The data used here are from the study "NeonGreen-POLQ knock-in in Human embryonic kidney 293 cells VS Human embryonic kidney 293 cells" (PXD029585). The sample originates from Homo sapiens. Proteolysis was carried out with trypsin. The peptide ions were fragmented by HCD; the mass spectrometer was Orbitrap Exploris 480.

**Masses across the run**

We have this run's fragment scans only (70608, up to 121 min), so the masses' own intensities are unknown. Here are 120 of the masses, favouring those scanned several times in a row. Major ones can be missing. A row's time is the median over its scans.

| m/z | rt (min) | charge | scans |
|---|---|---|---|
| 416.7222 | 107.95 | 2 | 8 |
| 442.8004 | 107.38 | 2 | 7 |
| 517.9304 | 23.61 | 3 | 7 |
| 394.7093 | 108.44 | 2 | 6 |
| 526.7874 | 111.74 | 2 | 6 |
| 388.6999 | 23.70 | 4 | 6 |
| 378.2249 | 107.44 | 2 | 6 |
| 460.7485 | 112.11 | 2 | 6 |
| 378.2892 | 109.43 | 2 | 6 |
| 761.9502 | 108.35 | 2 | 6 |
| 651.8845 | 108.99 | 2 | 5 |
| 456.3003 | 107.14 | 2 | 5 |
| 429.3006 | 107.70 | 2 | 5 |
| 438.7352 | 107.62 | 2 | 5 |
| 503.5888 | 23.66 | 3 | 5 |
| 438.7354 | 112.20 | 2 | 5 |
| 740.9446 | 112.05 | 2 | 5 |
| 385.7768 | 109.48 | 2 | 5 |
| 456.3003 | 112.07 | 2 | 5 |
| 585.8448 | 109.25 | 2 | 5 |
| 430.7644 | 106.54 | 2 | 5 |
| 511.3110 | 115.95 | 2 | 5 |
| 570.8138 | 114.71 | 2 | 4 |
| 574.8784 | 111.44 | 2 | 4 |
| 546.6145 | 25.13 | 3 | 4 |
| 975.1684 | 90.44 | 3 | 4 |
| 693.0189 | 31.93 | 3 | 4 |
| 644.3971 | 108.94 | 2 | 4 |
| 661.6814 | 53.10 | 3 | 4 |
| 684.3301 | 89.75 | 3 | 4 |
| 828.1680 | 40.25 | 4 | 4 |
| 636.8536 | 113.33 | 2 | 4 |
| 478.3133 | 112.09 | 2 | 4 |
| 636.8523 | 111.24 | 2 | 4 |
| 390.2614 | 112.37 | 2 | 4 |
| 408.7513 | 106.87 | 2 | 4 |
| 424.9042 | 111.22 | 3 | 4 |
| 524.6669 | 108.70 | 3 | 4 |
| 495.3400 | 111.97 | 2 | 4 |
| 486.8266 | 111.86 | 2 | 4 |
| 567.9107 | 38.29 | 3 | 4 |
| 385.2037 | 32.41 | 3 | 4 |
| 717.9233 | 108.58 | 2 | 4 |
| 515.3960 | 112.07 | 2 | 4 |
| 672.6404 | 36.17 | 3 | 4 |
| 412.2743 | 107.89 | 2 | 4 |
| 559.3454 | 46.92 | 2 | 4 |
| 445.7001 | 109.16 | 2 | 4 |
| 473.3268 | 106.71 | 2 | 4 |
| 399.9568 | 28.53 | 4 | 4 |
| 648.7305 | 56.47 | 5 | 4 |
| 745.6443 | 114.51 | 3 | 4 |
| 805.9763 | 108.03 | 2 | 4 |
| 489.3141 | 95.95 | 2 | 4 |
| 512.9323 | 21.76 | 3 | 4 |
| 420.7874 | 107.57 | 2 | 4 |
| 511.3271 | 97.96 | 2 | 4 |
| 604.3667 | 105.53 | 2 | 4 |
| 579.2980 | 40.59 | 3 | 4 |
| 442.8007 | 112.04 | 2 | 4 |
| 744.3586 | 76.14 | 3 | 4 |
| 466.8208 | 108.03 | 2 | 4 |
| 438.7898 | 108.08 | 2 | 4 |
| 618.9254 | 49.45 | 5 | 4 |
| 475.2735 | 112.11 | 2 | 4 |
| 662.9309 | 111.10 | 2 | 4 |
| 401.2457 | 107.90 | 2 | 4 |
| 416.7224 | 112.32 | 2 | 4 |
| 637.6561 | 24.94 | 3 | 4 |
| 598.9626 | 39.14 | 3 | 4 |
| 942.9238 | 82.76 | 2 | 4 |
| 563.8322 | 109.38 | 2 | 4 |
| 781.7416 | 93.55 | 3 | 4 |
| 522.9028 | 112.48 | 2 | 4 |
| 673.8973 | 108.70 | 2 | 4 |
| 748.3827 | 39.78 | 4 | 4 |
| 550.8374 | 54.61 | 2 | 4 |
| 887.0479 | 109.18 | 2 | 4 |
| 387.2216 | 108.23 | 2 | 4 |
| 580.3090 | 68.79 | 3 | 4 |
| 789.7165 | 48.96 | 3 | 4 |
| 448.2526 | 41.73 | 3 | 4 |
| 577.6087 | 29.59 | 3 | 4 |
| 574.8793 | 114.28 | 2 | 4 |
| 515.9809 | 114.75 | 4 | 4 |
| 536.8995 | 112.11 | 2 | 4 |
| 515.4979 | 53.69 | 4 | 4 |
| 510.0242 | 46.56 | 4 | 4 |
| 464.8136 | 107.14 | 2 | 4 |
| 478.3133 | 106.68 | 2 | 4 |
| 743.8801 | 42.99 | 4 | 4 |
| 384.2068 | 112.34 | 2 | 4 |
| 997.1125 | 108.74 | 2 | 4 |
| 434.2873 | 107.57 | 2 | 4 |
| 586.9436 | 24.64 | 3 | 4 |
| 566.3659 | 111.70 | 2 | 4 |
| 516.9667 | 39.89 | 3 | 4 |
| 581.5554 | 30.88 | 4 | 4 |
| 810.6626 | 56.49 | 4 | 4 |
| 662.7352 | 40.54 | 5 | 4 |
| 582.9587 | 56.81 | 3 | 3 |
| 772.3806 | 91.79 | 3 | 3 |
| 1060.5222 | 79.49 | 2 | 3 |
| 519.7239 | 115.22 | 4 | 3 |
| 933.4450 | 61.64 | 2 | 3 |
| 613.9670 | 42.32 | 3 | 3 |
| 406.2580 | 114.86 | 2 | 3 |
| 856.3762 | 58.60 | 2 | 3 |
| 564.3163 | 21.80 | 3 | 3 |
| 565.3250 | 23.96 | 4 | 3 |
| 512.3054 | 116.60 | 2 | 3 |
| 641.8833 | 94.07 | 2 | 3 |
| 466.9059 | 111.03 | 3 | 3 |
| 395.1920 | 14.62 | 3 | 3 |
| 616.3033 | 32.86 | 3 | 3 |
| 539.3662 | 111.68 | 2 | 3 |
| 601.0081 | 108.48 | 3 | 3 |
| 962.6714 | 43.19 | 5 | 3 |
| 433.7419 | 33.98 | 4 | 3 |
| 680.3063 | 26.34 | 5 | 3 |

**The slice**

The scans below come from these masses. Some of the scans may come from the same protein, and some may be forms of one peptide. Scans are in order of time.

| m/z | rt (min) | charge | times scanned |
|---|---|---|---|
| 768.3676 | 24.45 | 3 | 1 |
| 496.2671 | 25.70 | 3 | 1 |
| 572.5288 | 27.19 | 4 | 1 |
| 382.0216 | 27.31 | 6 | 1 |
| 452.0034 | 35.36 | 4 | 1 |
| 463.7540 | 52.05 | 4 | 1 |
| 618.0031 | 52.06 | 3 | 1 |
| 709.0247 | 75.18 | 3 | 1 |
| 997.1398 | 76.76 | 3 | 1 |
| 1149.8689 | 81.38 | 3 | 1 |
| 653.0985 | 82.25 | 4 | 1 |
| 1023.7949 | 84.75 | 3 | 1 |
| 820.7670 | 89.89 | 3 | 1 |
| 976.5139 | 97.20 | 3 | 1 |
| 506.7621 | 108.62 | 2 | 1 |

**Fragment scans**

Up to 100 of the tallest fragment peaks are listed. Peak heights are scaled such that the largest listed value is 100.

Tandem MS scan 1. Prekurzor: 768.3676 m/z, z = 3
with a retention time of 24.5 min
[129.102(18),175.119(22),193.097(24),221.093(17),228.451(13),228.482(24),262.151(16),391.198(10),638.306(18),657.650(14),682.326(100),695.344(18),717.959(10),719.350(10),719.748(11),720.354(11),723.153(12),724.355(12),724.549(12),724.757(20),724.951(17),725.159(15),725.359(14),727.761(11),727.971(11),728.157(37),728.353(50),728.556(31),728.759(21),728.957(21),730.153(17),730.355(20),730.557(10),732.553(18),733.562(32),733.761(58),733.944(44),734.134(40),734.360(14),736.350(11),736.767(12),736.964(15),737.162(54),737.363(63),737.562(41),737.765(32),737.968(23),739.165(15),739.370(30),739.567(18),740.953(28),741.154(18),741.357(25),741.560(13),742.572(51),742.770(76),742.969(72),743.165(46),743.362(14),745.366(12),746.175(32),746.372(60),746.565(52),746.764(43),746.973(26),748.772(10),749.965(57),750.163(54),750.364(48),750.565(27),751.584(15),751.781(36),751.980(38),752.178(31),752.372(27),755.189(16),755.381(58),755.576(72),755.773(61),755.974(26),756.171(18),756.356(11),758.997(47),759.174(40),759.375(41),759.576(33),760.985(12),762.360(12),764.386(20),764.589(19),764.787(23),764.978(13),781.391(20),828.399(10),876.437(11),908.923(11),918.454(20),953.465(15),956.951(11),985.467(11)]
Proposed peptide: GYLGPPHQGPPM(ox)HHVPGHESR (prob. 90%)
From: Cleavage stimulation factor subunit 2 (CSTF2, P33240)
Peak labels:
- 175.119: y1
- 193.097: a2
- 221.093: b2
- 262.151: y2
- 391.198: b4
- 682.326: y6
- 762.360: parent-H2O^3+
- 781.391: y7
- 918.454: y8
- 953.465: y18-CH4SO^2+
- 956.951: b18^2+
- 985.467: y18^2+

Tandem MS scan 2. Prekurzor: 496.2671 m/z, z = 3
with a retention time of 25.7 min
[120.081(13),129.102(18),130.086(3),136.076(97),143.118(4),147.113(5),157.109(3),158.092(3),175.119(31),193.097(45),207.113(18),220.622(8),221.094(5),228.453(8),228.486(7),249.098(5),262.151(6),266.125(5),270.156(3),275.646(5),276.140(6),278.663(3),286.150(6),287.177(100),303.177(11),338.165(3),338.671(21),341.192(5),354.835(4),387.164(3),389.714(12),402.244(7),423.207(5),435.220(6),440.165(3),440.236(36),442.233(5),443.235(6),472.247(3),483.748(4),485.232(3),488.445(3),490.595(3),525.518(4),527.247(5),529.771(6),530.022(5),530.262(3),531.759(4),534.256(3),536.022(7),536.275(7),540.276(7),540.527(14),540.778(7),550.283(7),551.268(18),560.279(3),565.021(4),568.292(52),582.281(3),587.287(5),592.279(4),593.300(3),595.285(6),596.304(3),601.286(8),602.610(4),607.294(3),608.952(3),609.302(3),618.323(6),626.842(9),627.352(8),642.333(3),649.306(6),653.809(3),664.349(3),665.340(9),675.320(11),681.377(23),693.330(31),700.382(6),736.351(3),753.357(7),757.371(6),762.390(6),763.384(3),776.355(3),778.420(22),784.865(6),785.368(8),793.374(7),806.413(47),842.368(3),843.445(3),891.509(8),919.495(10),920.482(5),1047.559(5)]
Proposed peptide: SFGRGSTLIQHQR (prob. 99%)
From: Zinc finger protein 768 (ZNF768, Q9H5H4)
Peak labels:
- 120.081: immonium F
- 157.109: y1-H2O
- 158.092: y1-NH3
- 175.119: y1
- 207.113: a2
- 220.622: y3^2+
- 276.140: y4-NH3^2+
- 286.150: y2-NH3
- 303.177: y2
- 338.165: b7-H2O^2+
- 341.192: y5^2+
- 423.207: y3-NH3
- 440.236: y3
- 490.595: parent-NH3^3+
- 550.283: y4-H2O
- 551.268: y4-NH3
- 568.292: y4
- 592.279: b6
- 618.323: y11-NH3^2+
- 626.842: y11^2+
- 664.349: y5-NH3
- 665.340: a7
- 675.320: b7-H2O
- 681.377: y5
- 693.330: b7
- 700.382: y12^2+
- 778.420: a8
- 806.413: b8
- 891.509: a9
- 919.495: b9
- 1047.559: b10

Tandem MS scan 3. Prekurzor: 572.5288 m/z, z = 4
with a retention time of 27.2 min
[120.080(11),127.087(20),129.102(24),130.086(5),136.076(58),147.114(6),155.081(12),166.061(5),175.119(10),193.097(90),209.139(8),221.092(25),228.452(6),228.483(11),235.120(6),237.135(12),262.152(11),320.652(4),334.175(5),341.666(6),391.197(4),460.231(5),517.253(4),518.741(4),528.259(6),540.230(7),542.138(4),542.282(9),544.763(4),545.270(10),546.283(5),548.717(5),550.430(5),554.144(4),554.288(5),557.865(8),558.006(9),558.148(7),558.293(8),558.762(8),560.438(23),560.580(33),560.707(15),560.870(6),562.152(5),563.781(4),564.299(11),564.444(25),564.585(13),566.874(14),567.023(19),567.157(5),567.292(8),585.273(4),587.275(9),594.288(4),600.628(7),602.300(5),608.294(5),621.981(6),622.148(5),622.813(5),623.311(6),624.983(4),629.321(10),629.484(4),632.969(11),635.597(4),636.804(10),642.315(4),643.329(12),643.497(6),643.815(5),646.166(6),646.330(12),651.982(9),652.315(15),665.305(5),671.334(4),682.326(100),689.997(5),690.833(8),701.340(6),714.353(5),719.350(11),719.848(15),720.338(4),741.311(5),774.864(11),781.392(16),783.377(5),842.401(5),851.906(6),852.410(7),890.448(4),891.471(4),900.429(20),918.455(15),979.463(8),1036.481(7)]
Compared with scan 1, the neutral mass is about 15.99 Da lighter. The peaks in common include that scan's b2, b4, y1, y2, y6, y7 and y8.
Proposed peptide: GYLGPPHQGPPMHHVPGHESR (prob. 99%)
From: Cleavage stimulation factor subunit 2 (CSTF2, P33240)
Peak labels:
- 127.087: internal GP-CO
- 136.076: immonium Y
- 155.081: internal GP
- 175.119: y1
- 193.097: a2
- 209.139: internal HV-CO
- 221.092: b2
- 235.120: internal PH
- 237.135: internal HV
- 262.152: y2
- 334.175: b3
- 341.666: y6^2+
- 391.197: b4
- 460.231: internal PPHQ
- 517.253: internal PPHQG
- 528.259: y4
- 542.282: b11-H2O^2+
- 567.292: b6-H2O
- 585.273: y5
- 600.628: y16^3+
- 608.294: b12-NH3^2+
- 632.969: b18^3+
- 642.315: y11^2+
- 651.982: y18^3+
- 652.315: y18^3+ iso1
- 665.305: y6-NH3
- 682.326: y6
- 690.833: y12^2+
- 719.350: y13^2+
- 719.848: y13^2+ iso1
- 774.864: y14-NH3^2+
- 781.392: y7
- 783.377: y14^2+
- 851.906: b16^2+
- 852.410: b16^2+ iso1
- 900.429: y16^2+
- 918.455: y8

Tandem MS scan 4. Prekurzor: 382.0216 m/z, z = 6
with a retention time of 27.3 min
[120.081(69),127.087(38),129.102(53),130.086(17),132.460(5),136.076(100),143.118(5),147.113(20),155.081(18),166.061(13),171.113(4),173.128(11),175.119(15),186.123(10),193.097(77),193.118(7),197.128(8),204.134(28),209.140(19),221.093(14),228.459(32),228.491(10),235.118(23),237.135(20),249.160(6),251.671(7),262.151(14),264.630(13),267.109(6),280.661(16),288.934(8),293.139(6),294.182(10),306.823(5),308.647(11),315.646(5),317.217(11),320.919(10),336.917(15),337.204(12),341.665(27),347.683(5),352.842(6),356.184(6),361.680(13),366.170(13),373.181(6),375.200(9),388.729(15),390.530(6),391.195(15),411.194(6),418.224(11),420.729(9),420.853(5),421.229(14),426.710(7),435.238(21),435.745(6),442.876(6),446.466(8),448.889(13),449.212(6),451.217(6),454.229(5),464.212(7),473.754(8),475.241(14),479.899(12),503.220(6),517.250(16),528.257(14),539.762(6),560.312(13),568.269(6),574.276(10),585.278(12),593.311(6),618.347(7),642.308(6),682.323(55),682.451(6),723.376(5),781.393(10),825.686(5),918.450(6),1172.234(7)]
The same neutral mass as scan 3, at another charge and at about the same time. The peaks in common include that scan's y2, y4, y5, y6, y6^2+, y7, y8 and y11^2+.
Proposed peptide: GYLGPPHQGPPMHHVPGHESR (prob. 99%)
From: Cleavage stimulation factor subunit 2 (CSTF2, P33240)
Peak labels:
- 136.076: immonium Y
- 175.119: y1
- 193.097: a2
- 221.093: b2
- 262.151: y2
- 264.630: y4^2+
- 293.139: y5^2+
- 306.823: y8^3+
- 341.665: y6^2+
- 361.680: b7^2+
- 373.181: b4-H2O
- 391.195: b4
- 451.217: y8-NH3^2+
- 454.229: b9^2+
- 479.899: y13^3+
- 503.220: internal PMHH
- 517.250: internal PPHQG
- 528.257: y4
- 568.269: y15^3+
- 585.278: y5
- 642.308: y11^2+
- 682.323: y6
- 781.393: y7
- 918.450: y8

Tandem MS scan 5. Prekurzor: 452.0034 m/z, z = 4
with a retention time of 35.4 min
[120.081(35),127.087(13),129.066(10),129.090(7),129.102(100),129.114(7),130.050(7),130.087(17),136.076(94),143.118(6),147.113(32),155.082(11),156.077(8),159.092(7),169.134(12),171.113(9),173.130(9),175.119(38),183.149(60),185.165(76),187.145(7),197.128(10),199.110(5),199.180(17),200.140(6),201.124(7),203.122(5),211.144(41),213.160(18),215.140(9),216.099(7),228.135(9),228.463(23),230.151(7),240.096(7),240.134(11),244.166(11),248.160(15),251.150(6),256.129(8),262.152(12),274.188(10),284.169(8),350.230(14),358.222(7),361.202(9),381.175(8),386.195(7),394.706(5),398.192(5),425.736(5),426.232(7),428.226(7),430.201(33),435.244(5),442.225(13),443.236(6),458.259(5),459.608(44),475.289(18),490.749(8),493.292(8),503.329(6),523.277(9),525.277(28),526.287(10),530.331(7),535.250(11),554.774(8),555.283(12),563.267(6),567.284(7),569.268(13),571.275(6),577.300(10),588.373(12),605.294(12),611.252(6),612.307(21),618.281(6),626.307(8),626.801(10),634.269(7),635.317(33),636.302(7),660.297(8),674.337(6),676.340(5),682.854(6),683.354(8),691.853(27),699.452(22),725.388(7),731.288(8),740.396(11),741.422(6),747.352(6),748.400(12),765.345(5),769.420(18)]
Proposed peptide: VLPLIGSQEQKSPGSHK (prob. 99%)
From: Isoform 3 of Kinesin-like protein KIF1B (KIF1B, O60333-3)
Peak labels:
- 129.102: y1-H2O
- 130.087: y1-NH3
- 147.113: y1
- 185.165: a2
- 213.160: b2
- 284.169: y2
- 425.736: y8-H2O^2+
- 428.226: y4
- 490.749: y9-NH3^2+
- 525.277: y5
- 554.774: y10-NH3^2+
- 612.307: y6
- 626.307: y12-H2O^2+
- 626.801: y12-NH3^2+
- 635.317: y12^2+
- 682.854: y13-H2O^2+
- 683.354: y13-NH3^2+
- 691.853: y13^2+
- 740.396: y7
- 748.400: y14^2+

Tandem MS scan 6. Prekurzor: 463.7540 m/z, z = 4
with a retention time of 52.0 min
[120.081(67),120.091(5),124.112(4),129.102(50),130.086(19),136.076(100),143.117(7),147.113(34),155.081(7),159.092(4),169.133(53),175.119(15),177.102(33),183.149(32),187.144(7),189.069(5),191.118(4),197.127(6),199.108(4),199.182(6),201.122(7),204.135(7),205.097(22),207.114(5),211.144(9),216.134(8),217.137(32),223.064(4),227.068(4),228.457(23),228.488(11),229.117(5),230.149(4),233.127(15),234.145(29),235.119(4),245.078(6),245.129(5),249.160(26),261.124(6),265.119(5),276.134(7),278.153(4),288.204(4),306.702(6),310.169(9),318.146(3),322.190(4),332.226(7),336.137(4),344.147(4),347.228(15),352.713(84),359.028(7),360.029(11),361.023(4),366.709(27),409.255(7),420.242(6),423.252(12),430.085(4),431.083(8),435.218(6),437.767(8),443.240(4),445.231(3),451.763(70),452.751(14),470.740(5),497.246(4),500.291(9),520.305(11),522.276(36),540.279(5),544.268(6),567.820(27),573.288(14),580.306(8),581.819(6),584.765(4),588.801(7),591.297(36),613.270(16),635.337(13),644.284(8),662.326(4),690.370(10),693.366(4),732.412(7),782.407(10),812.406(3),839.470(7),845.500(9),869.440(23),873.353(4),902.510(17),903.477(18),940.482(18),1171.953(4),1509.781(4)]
Proposed peptide: VREHPLLGPYVEDLSK (prob. 99%)
From: Isoform 3 of Kinesin-like protein KIF1B (KIF1B, O60333-3) (or a close relative)
Peak labels:
- 120.081: b2-NH3^2+
- 129.102: y1-H2O
- 130.086: y1-NH3
- 136.076: immonium Y
- 147.113: y1
- 207.114: b5^3+
- 216.134: y2-H2O
- 234.145: y2
- 310.169: b5^2+
- 318.146: internal GPY
- 344.147: internal VED
- 347.228: y3
- 366.709: b6^2+
- 423.252: b7^2+
- 445.231: y4-NH3
- 451.763: b8^2+
- 500.291: b9^2+
- 522.276: b4
- 573.288: y5-H2O
- 581.819: b10^2+
- 591.297: y5
- 690.370: y6
- 732.412: b6
- 845.500: b7
- 902.510: b8
Likely interfering peptide: LMGFASFDSTKGK, charge 3, m/z 463.57; its peaks: y2 204.135, b2 245.129, y3 332.226, y5 520.305, y6 635.337, y7 782.407, y8 869.440

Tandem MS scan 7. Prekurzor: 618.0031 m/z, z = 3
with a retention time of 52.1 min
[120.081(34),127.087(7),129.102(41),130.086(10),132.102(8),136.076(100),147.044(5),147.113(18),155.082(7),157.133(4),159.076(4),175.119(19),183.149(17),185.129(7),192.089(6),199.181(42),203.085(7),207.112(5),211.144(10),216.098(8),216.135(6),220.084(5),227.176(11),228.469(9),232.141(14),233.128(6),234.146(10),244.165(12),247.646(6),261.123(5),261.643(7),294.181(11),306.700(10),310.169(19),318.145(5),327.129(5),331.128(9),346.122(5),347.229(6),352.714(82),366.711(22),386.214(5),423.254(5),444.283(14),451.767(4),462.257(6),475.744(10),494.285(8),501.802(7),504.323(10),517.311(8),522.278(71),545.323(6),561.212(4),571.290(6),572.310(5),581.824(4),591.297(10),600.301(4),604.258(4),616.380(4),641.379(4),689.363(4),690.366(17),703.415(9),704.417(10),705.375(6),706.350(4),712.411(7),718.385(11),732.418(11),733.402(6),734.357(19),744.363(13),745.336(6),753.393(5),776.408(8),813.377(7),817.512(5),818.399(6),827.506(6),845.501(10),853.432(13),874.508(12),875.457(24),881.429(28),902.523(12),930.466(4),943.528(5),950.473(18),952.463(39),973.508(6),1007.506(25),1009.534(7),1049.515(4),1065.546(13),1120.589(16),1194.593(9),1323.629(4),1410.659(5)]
Same neutral mass as scan 6, at another charge and at about the same time. The peaks in common include that scan's b8, b8^2+, b10^2+, y1, y2, y3, y5 and y6.
Proposed peptide: VREHPLLGPYVEDLSK (prob. 99%)
From: Isoform 3 of Kinesin-like protein KIF1B (KIF1B, O60333-3) (or a close relative)
Peak labels:
- 120.081: b2-NH3^2+
- 129.102: y1-H2O
- 130.086: y1-NH3
- 136.076: immonium Y
- 147.113: y1
- 216.135: y2-H2O
- 234.146: y2
- 261.643: b4^2+
- 310.169: b5^2+
- 318.145: internal GPY
- 347.229: y3
- 366.711: b6^2+
- 423.254: b7^2+
- 451.767: b8^2+
- 462.257: y4
- 475.744: y8^2+
- 494.285: a4
- 522.278: b4
- 581.824: b10^2+
- 591.297: y5
- 604.258: internal PYVED
- 690.366: y6
- 704.417: a6
- 732.418: b6
- 753.393: b13^2+
- 845.501: b7
- 853.432: y7
- 902.523: b8
- 950.473: y8
- 1007.506: y9
- 1120.589: y10

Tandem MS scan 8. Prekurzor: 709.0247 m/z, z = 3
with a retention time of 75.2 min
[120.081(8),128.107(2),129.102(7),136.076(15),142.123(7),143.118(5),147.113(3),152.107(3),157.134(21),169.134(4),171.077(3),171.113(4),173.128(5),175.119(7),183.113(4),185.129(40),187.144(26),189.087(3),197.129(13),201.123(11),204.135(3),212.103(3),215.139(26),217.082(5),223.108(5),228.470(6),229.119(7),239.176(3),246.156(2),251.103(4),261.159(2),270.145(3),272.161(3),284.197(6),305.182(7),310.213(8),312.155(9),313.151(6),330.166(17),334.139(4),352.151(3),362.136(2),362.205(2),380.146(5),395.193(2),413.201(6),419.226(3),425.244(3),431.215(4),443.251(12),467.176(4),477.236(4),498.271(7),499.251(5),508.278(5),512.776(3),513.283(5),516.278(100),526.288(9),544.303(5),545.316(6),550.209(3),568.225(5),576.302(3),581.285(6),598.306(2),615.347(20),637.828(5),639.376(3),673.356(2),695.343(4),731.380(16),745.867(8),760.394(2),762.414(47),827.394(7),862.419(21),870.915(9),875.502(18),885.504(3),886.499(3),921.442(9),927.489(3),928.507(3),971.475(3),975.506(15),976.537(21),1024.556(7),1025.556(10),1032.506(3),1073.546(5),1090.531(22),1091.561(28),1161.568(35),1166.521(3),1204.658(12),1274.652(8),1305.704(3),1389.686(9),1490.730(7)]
Proposed peptide: LAVTSYTDIADLMDAGNKAR (prob. 99%)
From: Isoform 3 of Kinesin-like protein KIF1B (KIF1B, O60333-3) (or a close relative)
Peak labels:
- 136.076: immonium Y
- 157.134: a2
- 175.119: y1
- 185.129: b2
- 246.156: y2
- 272.161: internal AVT
- 284.197: b3
- 312.155: internal TDI-H2O
- 330.166: internal TDI
- 334.139: internal TSY-H2O
- 352.151: internal TSY
- 362.136: internal YTD-H2O
- 380.146: internal YTD
- 467.176: internal SYTD
- 545.316: y5
- 581.285: y11^2+
- 637.828: y12^2+
- 695.343: y13^2+
- 731.380: y7
- 745.867: y14^2+
- 827.394: y15^2+
- 862.419: y8
- 870.915: y16^2+
- 921.442: y17^2+
- 975.506: y9
- 1090.531: y10
- 1161.568: y11
- 1274.652: y12
- 1389.686: y13
- 1490.730: y14
Likely interfering peptide: LTLDTIFVPNTGK, charge 2, m/z 709.90; its peaks: y1 147.113, y2 204.135, b2 215.139, y3 305.182, y4 419.226, b4 443.251, y5 516.278, y6 615.347, y7 762.414, y8 875.502, y11 1204.658, y12 1305.704

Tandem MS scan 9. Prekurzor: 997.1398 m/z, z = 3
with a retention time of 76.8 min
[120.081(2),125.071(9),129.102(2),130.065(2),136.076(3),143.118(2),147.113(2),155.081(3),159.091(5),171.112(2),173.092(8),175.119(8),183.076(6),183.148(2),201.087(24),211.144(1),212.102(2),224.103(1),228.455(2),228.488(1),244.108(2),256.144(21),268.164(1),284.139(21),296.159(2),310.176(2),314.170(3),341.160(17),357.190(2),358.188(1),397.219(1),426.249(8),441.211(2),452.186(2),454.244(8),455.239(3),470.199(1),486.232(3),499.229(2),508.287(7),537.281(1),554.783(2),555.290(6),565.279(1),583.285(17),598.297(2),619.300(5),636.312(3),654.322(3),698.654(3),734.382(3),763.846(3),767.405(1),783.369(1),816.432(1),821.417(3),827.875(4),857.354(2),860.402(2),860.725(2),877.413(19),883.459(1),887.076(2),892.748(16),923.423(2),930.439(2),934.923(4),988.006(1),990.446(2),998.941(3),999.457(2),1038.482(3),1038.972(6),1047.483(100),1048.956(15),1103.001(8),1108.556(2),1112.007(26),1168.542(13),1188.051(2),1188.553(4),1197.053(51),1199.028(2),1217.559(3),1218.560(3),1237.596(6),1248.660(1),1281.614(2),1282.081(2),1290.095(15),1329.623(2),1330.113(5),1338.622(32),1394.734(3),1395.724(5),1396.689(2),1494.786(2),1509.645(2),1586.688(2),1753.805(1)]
Proposed peptide: EALPWGLEPQDVQSSDEMRSPEGYLR (prob. 99%)
From: Zinc finger protein 768 (ZNF768, Q9H5H4)
Peak labels:
- 136.076: immonium Y
- 143.118: internal GL-CO
- 159.091: immonium W
- 171.112: internal GL
- 173.092: a2
- 175.119: y1
- 183.076: b2-H2O
- 183.148: internal LP-CO
- 201.087: b2
- 211.144: internal LP
- 244.108: internal WG
- 256.144: internal PW-CO
- 284.139: internal PW
- 296.159: b3-H2O
- 314.170: b3
- 341.160: internal PWG
- 357.190: internal WGL
- 454.244: internal LPWG
- 486.232: internal WGLE
- 508.287: y4
- 554.783: y9^2+
- 583.285: internal PWGLE
- 619.300: y10^2+
- 636.312: b6-H2O
- 654.322: b6
- 734.382: y6
- 763.846: y13^2+
- 767.405: b7
- 821.417: y7
- 827.875: y14^2+
- 877.413: y15^2+
- 892.748: y23^3+
- 930.439: y24^3+
- 934.923: y16^2+
- 990.446: y17-NH3^2+
- 998.941: y17^2+
- 1038.482: y18-H2O^2+
- 1038.972: y18-NH3^2+
- 1047.483: y18^2+
- 1103.001: y19-H2O^2+
- 1108.556: y9
- 1112.007: y19^2+
- 1168.542: y20^2+
- 1188.051: y21-H2O^2+
- 1188.553: y21-NH3^2+
- 1197.053: y21^2+
- 1218.560: b11-H2O
- 1237.596: y10
- 1290.095: y22^2+
- 1329.623: y23-H2O^2+
- 1330.113: y23-NH3^2+
- 1338.622: y23^2+
- 1509.645: y13-NH3
- 1753.805: y15

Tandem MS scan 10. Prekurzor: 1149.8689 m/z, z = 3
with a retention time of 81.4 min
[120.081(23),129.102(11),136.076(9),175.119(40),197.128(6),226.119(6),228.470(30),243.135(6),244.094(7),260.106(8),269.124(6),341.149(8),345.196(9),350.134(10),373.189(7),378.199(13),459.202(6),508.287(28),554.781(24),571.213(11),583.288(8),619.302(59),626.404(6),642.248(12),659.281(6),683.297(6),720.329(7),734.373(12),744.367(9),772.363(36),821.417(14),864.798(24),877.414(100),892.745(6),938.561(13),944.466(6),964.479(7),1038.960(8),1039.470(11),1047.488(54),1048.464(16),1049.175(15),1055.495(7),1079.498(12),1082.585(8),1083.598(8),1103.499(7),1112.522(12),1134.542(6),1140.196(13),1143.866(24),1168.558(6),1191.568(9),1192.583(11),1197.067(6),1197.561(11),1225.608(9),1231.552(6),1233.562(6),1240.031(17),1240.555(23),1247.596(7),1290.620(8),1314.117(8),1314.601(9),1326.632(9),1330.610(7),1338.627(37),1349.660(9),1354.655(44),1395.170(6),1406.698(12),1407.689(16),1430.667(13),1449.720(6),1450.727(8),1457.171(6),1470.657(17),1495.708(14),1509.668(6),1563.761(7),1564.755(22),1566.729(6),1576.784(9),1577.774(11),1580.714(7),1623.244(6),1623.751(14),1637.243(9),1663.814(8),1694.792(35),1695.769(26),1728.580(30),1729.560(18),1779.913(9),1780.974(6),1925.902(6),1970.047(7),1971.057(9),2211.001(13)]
Relative to scan 9, this peptide measures about 458.19 Da heavier. The peaks in common include scan 9's y7, y9^2+, y10^2+, y15^2+, y18^2+, y20^2+, y21^2+ and y23^2+. Moved by the same mass: scan 9's b2 to 659.281 (b5 here), b3 to 772.363 (b6 here), b6 to 1112.522 (b9 here), b7 to 1225.608 (b10 here).
Proposed peptide: (ac)-MEREALPWGLEPQDVQSSDEMRSPEGYLR (prob. 99%)
From: Zinc finger protein 768 (ZNF768, Q9H5H4)
Peak labels:
- 136.076: immonium Y
- 175.119: y1
- 226.119: internal PQ
- 243.135: internal LE
- 244.094: internal QD
- 341.149: internal PQD
- 350.134: internal EGY
- 459.202: b3
- 508.287: y4
- 554.781: y9^2+
- 571.213: b4-NH3
- 583.288: internal PWGLE
- 619.302: y10^2+
- 642.248: b5-NH3
- 659.281: b5
- 720.329: y12^2+
- 734.373: y6
- 744.367: a6
- 772.363: b6
- 821.417: y7
- 877.414: y15^2+
- 1038.960: y18-NH3^2+
- 1039.470: b18-H2O^2+
- 1047.488: y18^2+
- 1049.175: y27^3+
- 1055.495: b8
- 1103.499: y19-NH3^2+
- 1112.522: b9
- 1143.866: parent-H2O^3+
- 1168.558: y20^2+
- 1197.067: y21^2+
- 1197.561: y21^2+ iso1
- 1225.608: b10
- 1314.117: b22^2+
- 1338.627: y23^2+
- 1354.655: b11
- 1395.170: y24^2+
- 1430.667: y25^2+
- 1470.657: b25^2+
- 1509.668: y13-NH3
- 1564.755: y27-NH3^2+
- 1580.714: b27^2+
- 1637.243: b28^2+
- 1694.792: b14
- 2211.001: b19
Likely interfering peptide: MAGIFDVNTCYGSPQSPQLIR, charge 2, m/z 1149.06; its peaks: b3 260.106, b4 373.189, y13 1449.720, y14 1563.761

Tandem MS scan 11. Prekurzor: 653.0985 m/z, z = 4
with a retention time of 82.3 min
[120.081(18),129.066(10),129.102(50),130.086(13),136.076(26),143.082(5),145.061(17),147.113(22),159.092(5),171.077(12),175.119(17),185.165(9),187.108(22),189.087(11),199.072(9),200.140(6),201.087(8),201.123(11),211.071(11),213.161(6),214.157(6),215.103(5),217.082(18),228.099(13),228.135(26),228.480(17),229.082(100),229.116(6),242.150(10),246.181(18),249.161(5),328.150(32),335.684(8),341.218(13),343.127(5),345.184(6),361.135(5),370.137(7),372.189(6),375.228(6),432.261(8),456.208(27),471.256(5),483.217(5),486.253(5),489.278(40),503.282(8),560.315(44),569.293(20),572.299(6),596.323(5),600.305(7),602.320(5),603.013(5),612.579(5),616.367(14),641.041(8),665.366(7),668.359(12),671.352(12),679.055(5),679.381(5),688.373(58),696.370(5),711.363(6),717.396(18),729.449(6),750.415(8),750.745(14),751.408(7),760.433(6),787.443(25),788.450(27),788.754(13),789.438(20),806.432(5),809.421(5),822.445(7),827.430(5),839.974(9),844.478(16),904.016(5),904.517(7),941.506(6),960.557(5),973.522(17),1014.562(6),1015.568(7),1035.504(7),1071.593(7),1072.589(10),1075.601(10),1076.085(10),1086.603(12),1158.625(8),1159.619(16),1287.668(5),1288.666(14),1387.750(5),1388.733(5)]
Proposed peptide: GSTDVDDLKVHIDKLEDILQEVK (prob. 99%)
From: Isoform 3 of Kinesin-like protein KIF1B (KIF1B, O60333-3)
Peak labels:
- 129.102: y1-H2O
- 130.086: y1-NH3
- 145.061: b2
- 147.113: y1
- 228.099: b3-H2O
- 246.181: y2
- 343.127: b4-H2O
- 361.135: b4
- 375.228: y3
- 486.253: y4-NH3
- 503.282: y4
- 560.315: y14^3+
- 603.013: y15^3+
- 616.367: y5
- 665.366: y11^2+
- 679.055: y17^3+
- 717.396: y18^3+
- 729.449: y6
- 750.415: y19^3+
- 750.745: y19^3+ iso1
- 788.754: y20^3+
- 822.445: y21^3+
- 839.974: y14^2+
- 844.478: y7
- 904.016: y15^2+
- 904.517: y15^2+ iso1
- 960.557: y16^2+
- 973.522: y8
- 1075.601: y18^2+
- 1086.603: y9

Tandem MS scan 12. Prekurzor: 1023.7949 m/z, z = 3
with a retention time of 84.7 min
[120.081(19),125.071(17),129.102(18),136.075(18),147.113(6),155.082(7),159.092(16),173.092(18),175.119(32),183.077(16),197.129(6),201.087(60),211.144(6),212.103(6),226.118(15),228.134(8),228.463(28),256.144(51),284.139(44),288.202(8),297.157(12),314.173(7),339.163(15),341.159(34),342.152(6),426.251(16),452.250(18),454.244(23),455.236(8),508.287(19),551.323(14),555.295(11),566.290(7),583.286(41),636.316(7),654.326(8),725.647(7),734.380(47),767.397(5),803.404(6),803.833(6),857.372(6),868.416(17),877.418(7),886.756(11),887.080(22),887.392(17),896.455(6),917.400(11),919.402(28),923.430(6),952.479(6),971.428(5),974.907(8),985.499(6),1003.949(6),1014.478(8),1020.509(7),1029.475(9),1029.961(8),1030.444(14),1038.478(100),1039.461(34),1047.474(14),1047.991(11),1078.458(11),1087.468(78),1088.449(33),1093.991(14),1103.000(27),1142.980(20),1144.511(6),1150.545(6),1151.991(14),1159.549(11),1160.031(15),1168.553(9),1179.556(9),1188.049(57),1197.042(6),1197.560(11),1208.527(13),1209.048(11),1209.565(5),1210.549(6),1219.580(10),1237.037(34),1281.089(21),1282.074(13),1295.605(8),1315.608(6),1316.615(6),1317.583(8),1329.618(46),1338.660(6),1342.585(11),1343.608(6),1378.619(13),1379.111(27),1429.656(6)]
Compared with scan 9, this peptide measures about 79.97 Da heavier. Shared peaks include scan 9's b2, b3, b6, b7, y1, y4 and y6. Moved by the same mass, divided by the ion's charge: that scan's y10 to 1317.583, y13^2+ to 803.833, y15^2+ to 917.400, y16^2+ to 974.907, y18^2+ to 1087.468.
Proposed peptide: EALPWGLEPQDVQSSDEMRS(ph)PEGYLR (prob. 90%)
From: Zinc finger protein 768 (ZNF768, Q9H5H4)
Peak labels:
- 136.075: immonium Y
- 159.092: immonium W
- 173.092: a2
- 175.119: y1
- 183.077: b2-H2O
- 201.087: b2
- 211.144: internal LP
- 226.118: internal PQ
- 228.134: internal VQ
- 256.144: internal PW-CO
- 284.139: internal PW
- 288.202: y2
- 314.173: b3
- 341.159: internal PWG
- 454.244: internal LPWG
- 508.287: y4
- 583.286: internal PWGLE
- 636.316: b6-H2O
- 654.326: b6
- 734.380: y6
- 767.397: b7
- 803.404: y7-H3PO4
- 803.833: y13^2+
- 868.416: y15-H3PO4^2+
- 896.455: b8
- 917.400: y15^2+
- 919.402: y23^3+
- 974.907: y16^2+
- 1030.444: y17-NH3^2+
- 1038.478: y18-H3PO4^2+
- 1039.461: y8-H2O
- 1078.458: y18-H2O^2+
- 1087.468: y18^2+
- 1103.000: y19-H3PO4^2+
- 1142.980: y19-H2O^2+
- 1151.991: y19^2+
- 1159.549: y20-H3PO4^2+
- 1188.049: y21-H3PO4^2+
- 1208.527: y20^2+
- 1219.580: b11-NH3
- 1237.037: y21^2+
- 1281.089: y22-H3PO4^2+
- 1317.583: y10
- 1329.618: y23-H3PO4^2+
- 1342.585: b24-H3PO4^2+
- 1378.619: y23^2+
- 1379.111: y23^2+ iso1

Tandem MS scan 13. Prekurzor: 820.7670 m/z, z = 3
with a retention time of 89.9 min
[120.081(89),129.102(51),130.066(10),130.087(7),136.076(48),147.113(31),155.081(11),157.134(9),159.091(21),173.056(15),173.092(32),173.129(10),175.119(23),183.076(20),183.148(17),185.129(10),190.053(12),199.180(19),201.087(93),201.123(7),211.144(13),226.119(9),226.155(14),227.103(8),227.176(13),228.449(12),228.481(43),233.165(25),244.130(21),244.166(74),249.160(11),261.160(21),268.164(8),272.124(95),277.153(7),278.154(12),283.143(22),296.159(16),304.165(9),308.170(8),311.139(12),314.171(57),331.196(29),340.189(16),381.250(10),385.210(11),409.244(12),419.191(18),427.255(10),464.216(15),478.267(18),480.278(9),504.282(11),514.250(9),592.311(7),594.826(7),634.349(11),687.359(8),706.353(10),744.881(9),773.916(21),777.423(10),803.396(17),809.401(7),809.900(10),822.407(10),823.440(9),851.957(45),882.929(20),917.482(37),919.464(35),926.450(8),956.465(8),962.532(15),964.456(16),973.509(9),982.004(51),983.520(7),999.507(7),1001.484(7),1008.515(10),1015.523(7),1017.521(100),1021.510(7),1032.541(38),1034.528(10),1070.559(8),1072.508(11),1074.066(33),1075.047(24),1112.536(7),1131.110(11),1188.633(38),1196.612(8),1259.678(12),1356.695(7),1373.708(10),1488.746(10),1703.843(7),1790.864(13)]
Proposed peptide: EALLAEMGVAIREDGGTLGVFSPK (prob. 99%)
From: Isoform 3 of Kinesin-like protein KIF1B (KIF1B, O60333-3) (or a close relative)
Peak labels:
- 120.081: immonium F
- 129.102: y1-H2O
- 130.087: y1-NH3
- 147.113: y1
- 157.134: internal AL-CO
- 173.092: a2
- 183.076: b2-H2O
- 185.129: internal AL
- 199.180: internal LL-CO
- 201.087: b2
- 226.155: y2-H2O
- 227.176: internal LL
- 244.166: y2
- 296.159: b3-H2O
- 304.165: internal GVF
- 314.171: b3
- 331.196: y3
- 409.244: b4-H2O
- 427.255: b4
- 478.267: y4
- 480.278: b5-H2O
- 634.349: y6
- 773.916: y15^2+
- 851.957: y17^2+
- 917.482: y18^2+
- 962.532: y10
- 982.004: y19^2+
- 1008.515: y20-H2O^2+
- 1017.521: y20^2+
- 1074.066: y21^2+
Likely interfering peptide: DGVFLYFEDNAGVIVNNKGEMK, charge 3, m/z 820.40; its peaks: b2 173.056, b3 272.124, y2 278.154, b4 419.191, y4 464.216, y5 592.311, y6 706.353, y8 919.464, y12 1259.678, y14 1488.746

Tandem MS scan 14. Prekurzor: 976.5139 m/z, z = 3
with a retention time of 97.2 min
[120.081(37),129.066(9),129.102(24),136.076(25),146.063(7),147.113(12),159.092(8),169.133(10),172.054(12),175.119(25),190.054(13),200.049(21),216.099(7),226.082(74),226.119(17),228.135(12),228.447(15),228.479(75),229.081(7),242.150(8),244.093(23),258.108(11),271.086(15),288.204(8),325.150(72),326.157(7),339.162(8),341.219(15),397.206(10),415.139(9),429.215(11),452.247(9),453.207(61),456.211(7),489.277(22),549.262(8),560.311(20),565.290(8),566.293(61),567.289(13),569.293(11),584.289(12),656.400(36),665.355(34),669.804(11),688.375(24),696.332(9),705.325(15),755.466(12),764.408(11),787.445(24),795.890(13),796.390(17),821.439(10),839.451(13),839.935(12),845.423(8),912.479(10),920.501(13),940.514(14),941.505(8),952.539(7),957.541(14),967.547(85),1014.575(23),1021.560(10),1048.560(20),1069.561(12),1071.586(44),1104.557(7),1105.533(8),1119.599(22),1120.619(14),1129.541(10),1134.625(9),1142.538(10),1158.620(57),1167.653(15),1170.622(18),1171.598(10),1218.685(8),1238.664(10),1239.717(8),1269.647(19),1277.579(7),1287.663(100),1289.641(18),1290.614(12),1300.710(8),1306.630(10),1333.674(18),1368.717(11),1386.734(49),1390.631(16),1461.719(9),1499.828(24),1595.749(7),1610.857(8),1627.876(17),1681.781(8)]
Proposed peptide: SNEVLRGAIETYQEVASLPDVPADLLK (prob. 90%)
From: Aspartyl/asparaginyl beta-hydroxylase (ASPH, Q12797)
Peak labels:
- 129.102: y1-H2O
- 136.076: immonium Y
- 147.113: y1
- 656.400: y6
- 755.466: y7
- 795.890: b14^2+
- 796.390: b14^2+ iso1
- 845.423: b15^2+
- 940.514: b9
- 967.547: y9
- 1069.561: b10
- 1167.653: y11
- 1170.622: b11
- 1333.674: b12
- 1461.719: b13

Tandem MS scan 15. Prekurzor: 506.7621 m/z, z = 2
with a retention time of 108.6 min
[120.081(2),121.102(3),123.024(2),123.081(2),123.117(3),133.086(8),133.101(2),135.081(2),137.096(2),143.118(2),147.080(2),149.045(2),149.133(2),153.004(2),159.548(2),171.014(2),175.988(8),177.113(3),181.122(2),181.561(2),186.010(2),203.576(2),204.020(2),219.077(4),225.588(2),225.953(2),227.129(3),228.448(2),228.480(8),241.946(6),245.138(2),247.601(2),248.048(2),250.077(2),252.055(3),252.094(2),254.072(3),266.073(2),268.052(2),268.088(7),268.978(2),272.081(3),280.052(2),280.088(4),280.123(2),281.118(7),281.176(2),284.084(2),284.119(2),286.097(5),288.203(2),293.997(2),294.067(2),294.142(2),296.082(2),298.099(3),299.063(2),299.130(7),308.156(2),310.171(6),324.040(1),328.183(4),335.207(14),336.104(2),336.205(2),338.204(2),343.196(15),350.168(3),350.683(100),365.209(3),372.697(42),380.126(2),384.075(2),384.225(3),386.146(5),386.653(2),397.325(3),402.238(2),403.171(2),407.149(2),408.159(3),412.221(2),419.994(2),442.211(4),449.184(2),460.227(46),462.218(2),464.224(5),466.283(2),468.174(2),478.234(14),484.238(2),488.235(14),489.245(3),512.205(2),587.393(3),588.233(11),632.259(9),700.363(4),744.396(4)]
Proposed peptide: not identified

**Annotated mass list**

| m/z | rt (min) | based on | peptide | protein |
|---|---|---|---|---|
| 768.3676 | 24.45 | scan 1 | GYLGPPHQGPPM(ox)HHVPGHESR | CSTF2 |
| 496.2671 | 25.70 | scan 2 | SFGRGSTLIQHQR | ZNF768 |
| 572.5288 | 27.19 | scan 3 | GYLGPPHQGPPMHHVPGHESR | CSTF2 |
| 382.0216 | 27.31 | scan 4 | GYLGPPHQGPPMHHVPGHESR | CSTF2 |
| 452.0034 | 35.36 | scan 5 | VLPLIGSQEQKSPGSHK | KIF1B |
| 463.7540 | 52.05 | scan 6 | VREHPLLGPYVEDLSK | KIF1B (or a close relative) |
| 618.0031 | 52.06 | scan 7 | VREHPLLGPYVEDLSK | KIF1B (or a close relative) |
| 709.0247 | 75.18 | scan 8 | LAVTSYTDIADLMDAGNKAR | KIF1B (or a close relative) |
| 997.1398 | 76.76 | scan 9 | EALPWGLEPQDVQSSDEMRSPEGYLR | ZNF768 |
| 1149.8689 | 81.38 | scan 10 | (ac)-MEREALPWGLEPQDVQSSDEMRSPEGYLR | ZNF768 |
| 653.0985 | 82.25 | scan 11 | GSTDVDDLKVHIDKLEDILQEVK | KIF1B |
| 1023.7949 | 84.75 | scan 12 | EALPWGLEPQDVQSSDEMRS(ph)PEGYLR | ZNF768 |
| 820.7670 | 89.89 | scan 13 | EALLAEMGVAIREDGGTLGVFSPK | KIF1B (or a close relative) |
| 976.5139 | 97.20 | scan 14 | SNEVLRGAIETYQEVASLPDVPADLLK | ASPH |
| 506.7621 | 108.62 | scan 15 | unlabelled | - |

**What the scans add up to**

- Scans 2, 9, 10 and 12: 3 peptides of Zinc finger protein 768 (ZNF768, Q9H5H4). These scans cover residues 1-29 and 269-281 of its 540 residues.
- Scans 5, 6, 7, 8, 11 and 13: 5 peptides of Isoform 3 of Kinesin-like protein KIF1B (KIF1B, O60333-3). These scans cover residues 168-203, 460-483, 812-834 and 857-873 of its 1153 residues. 3 of the peptides could also come from a close relative.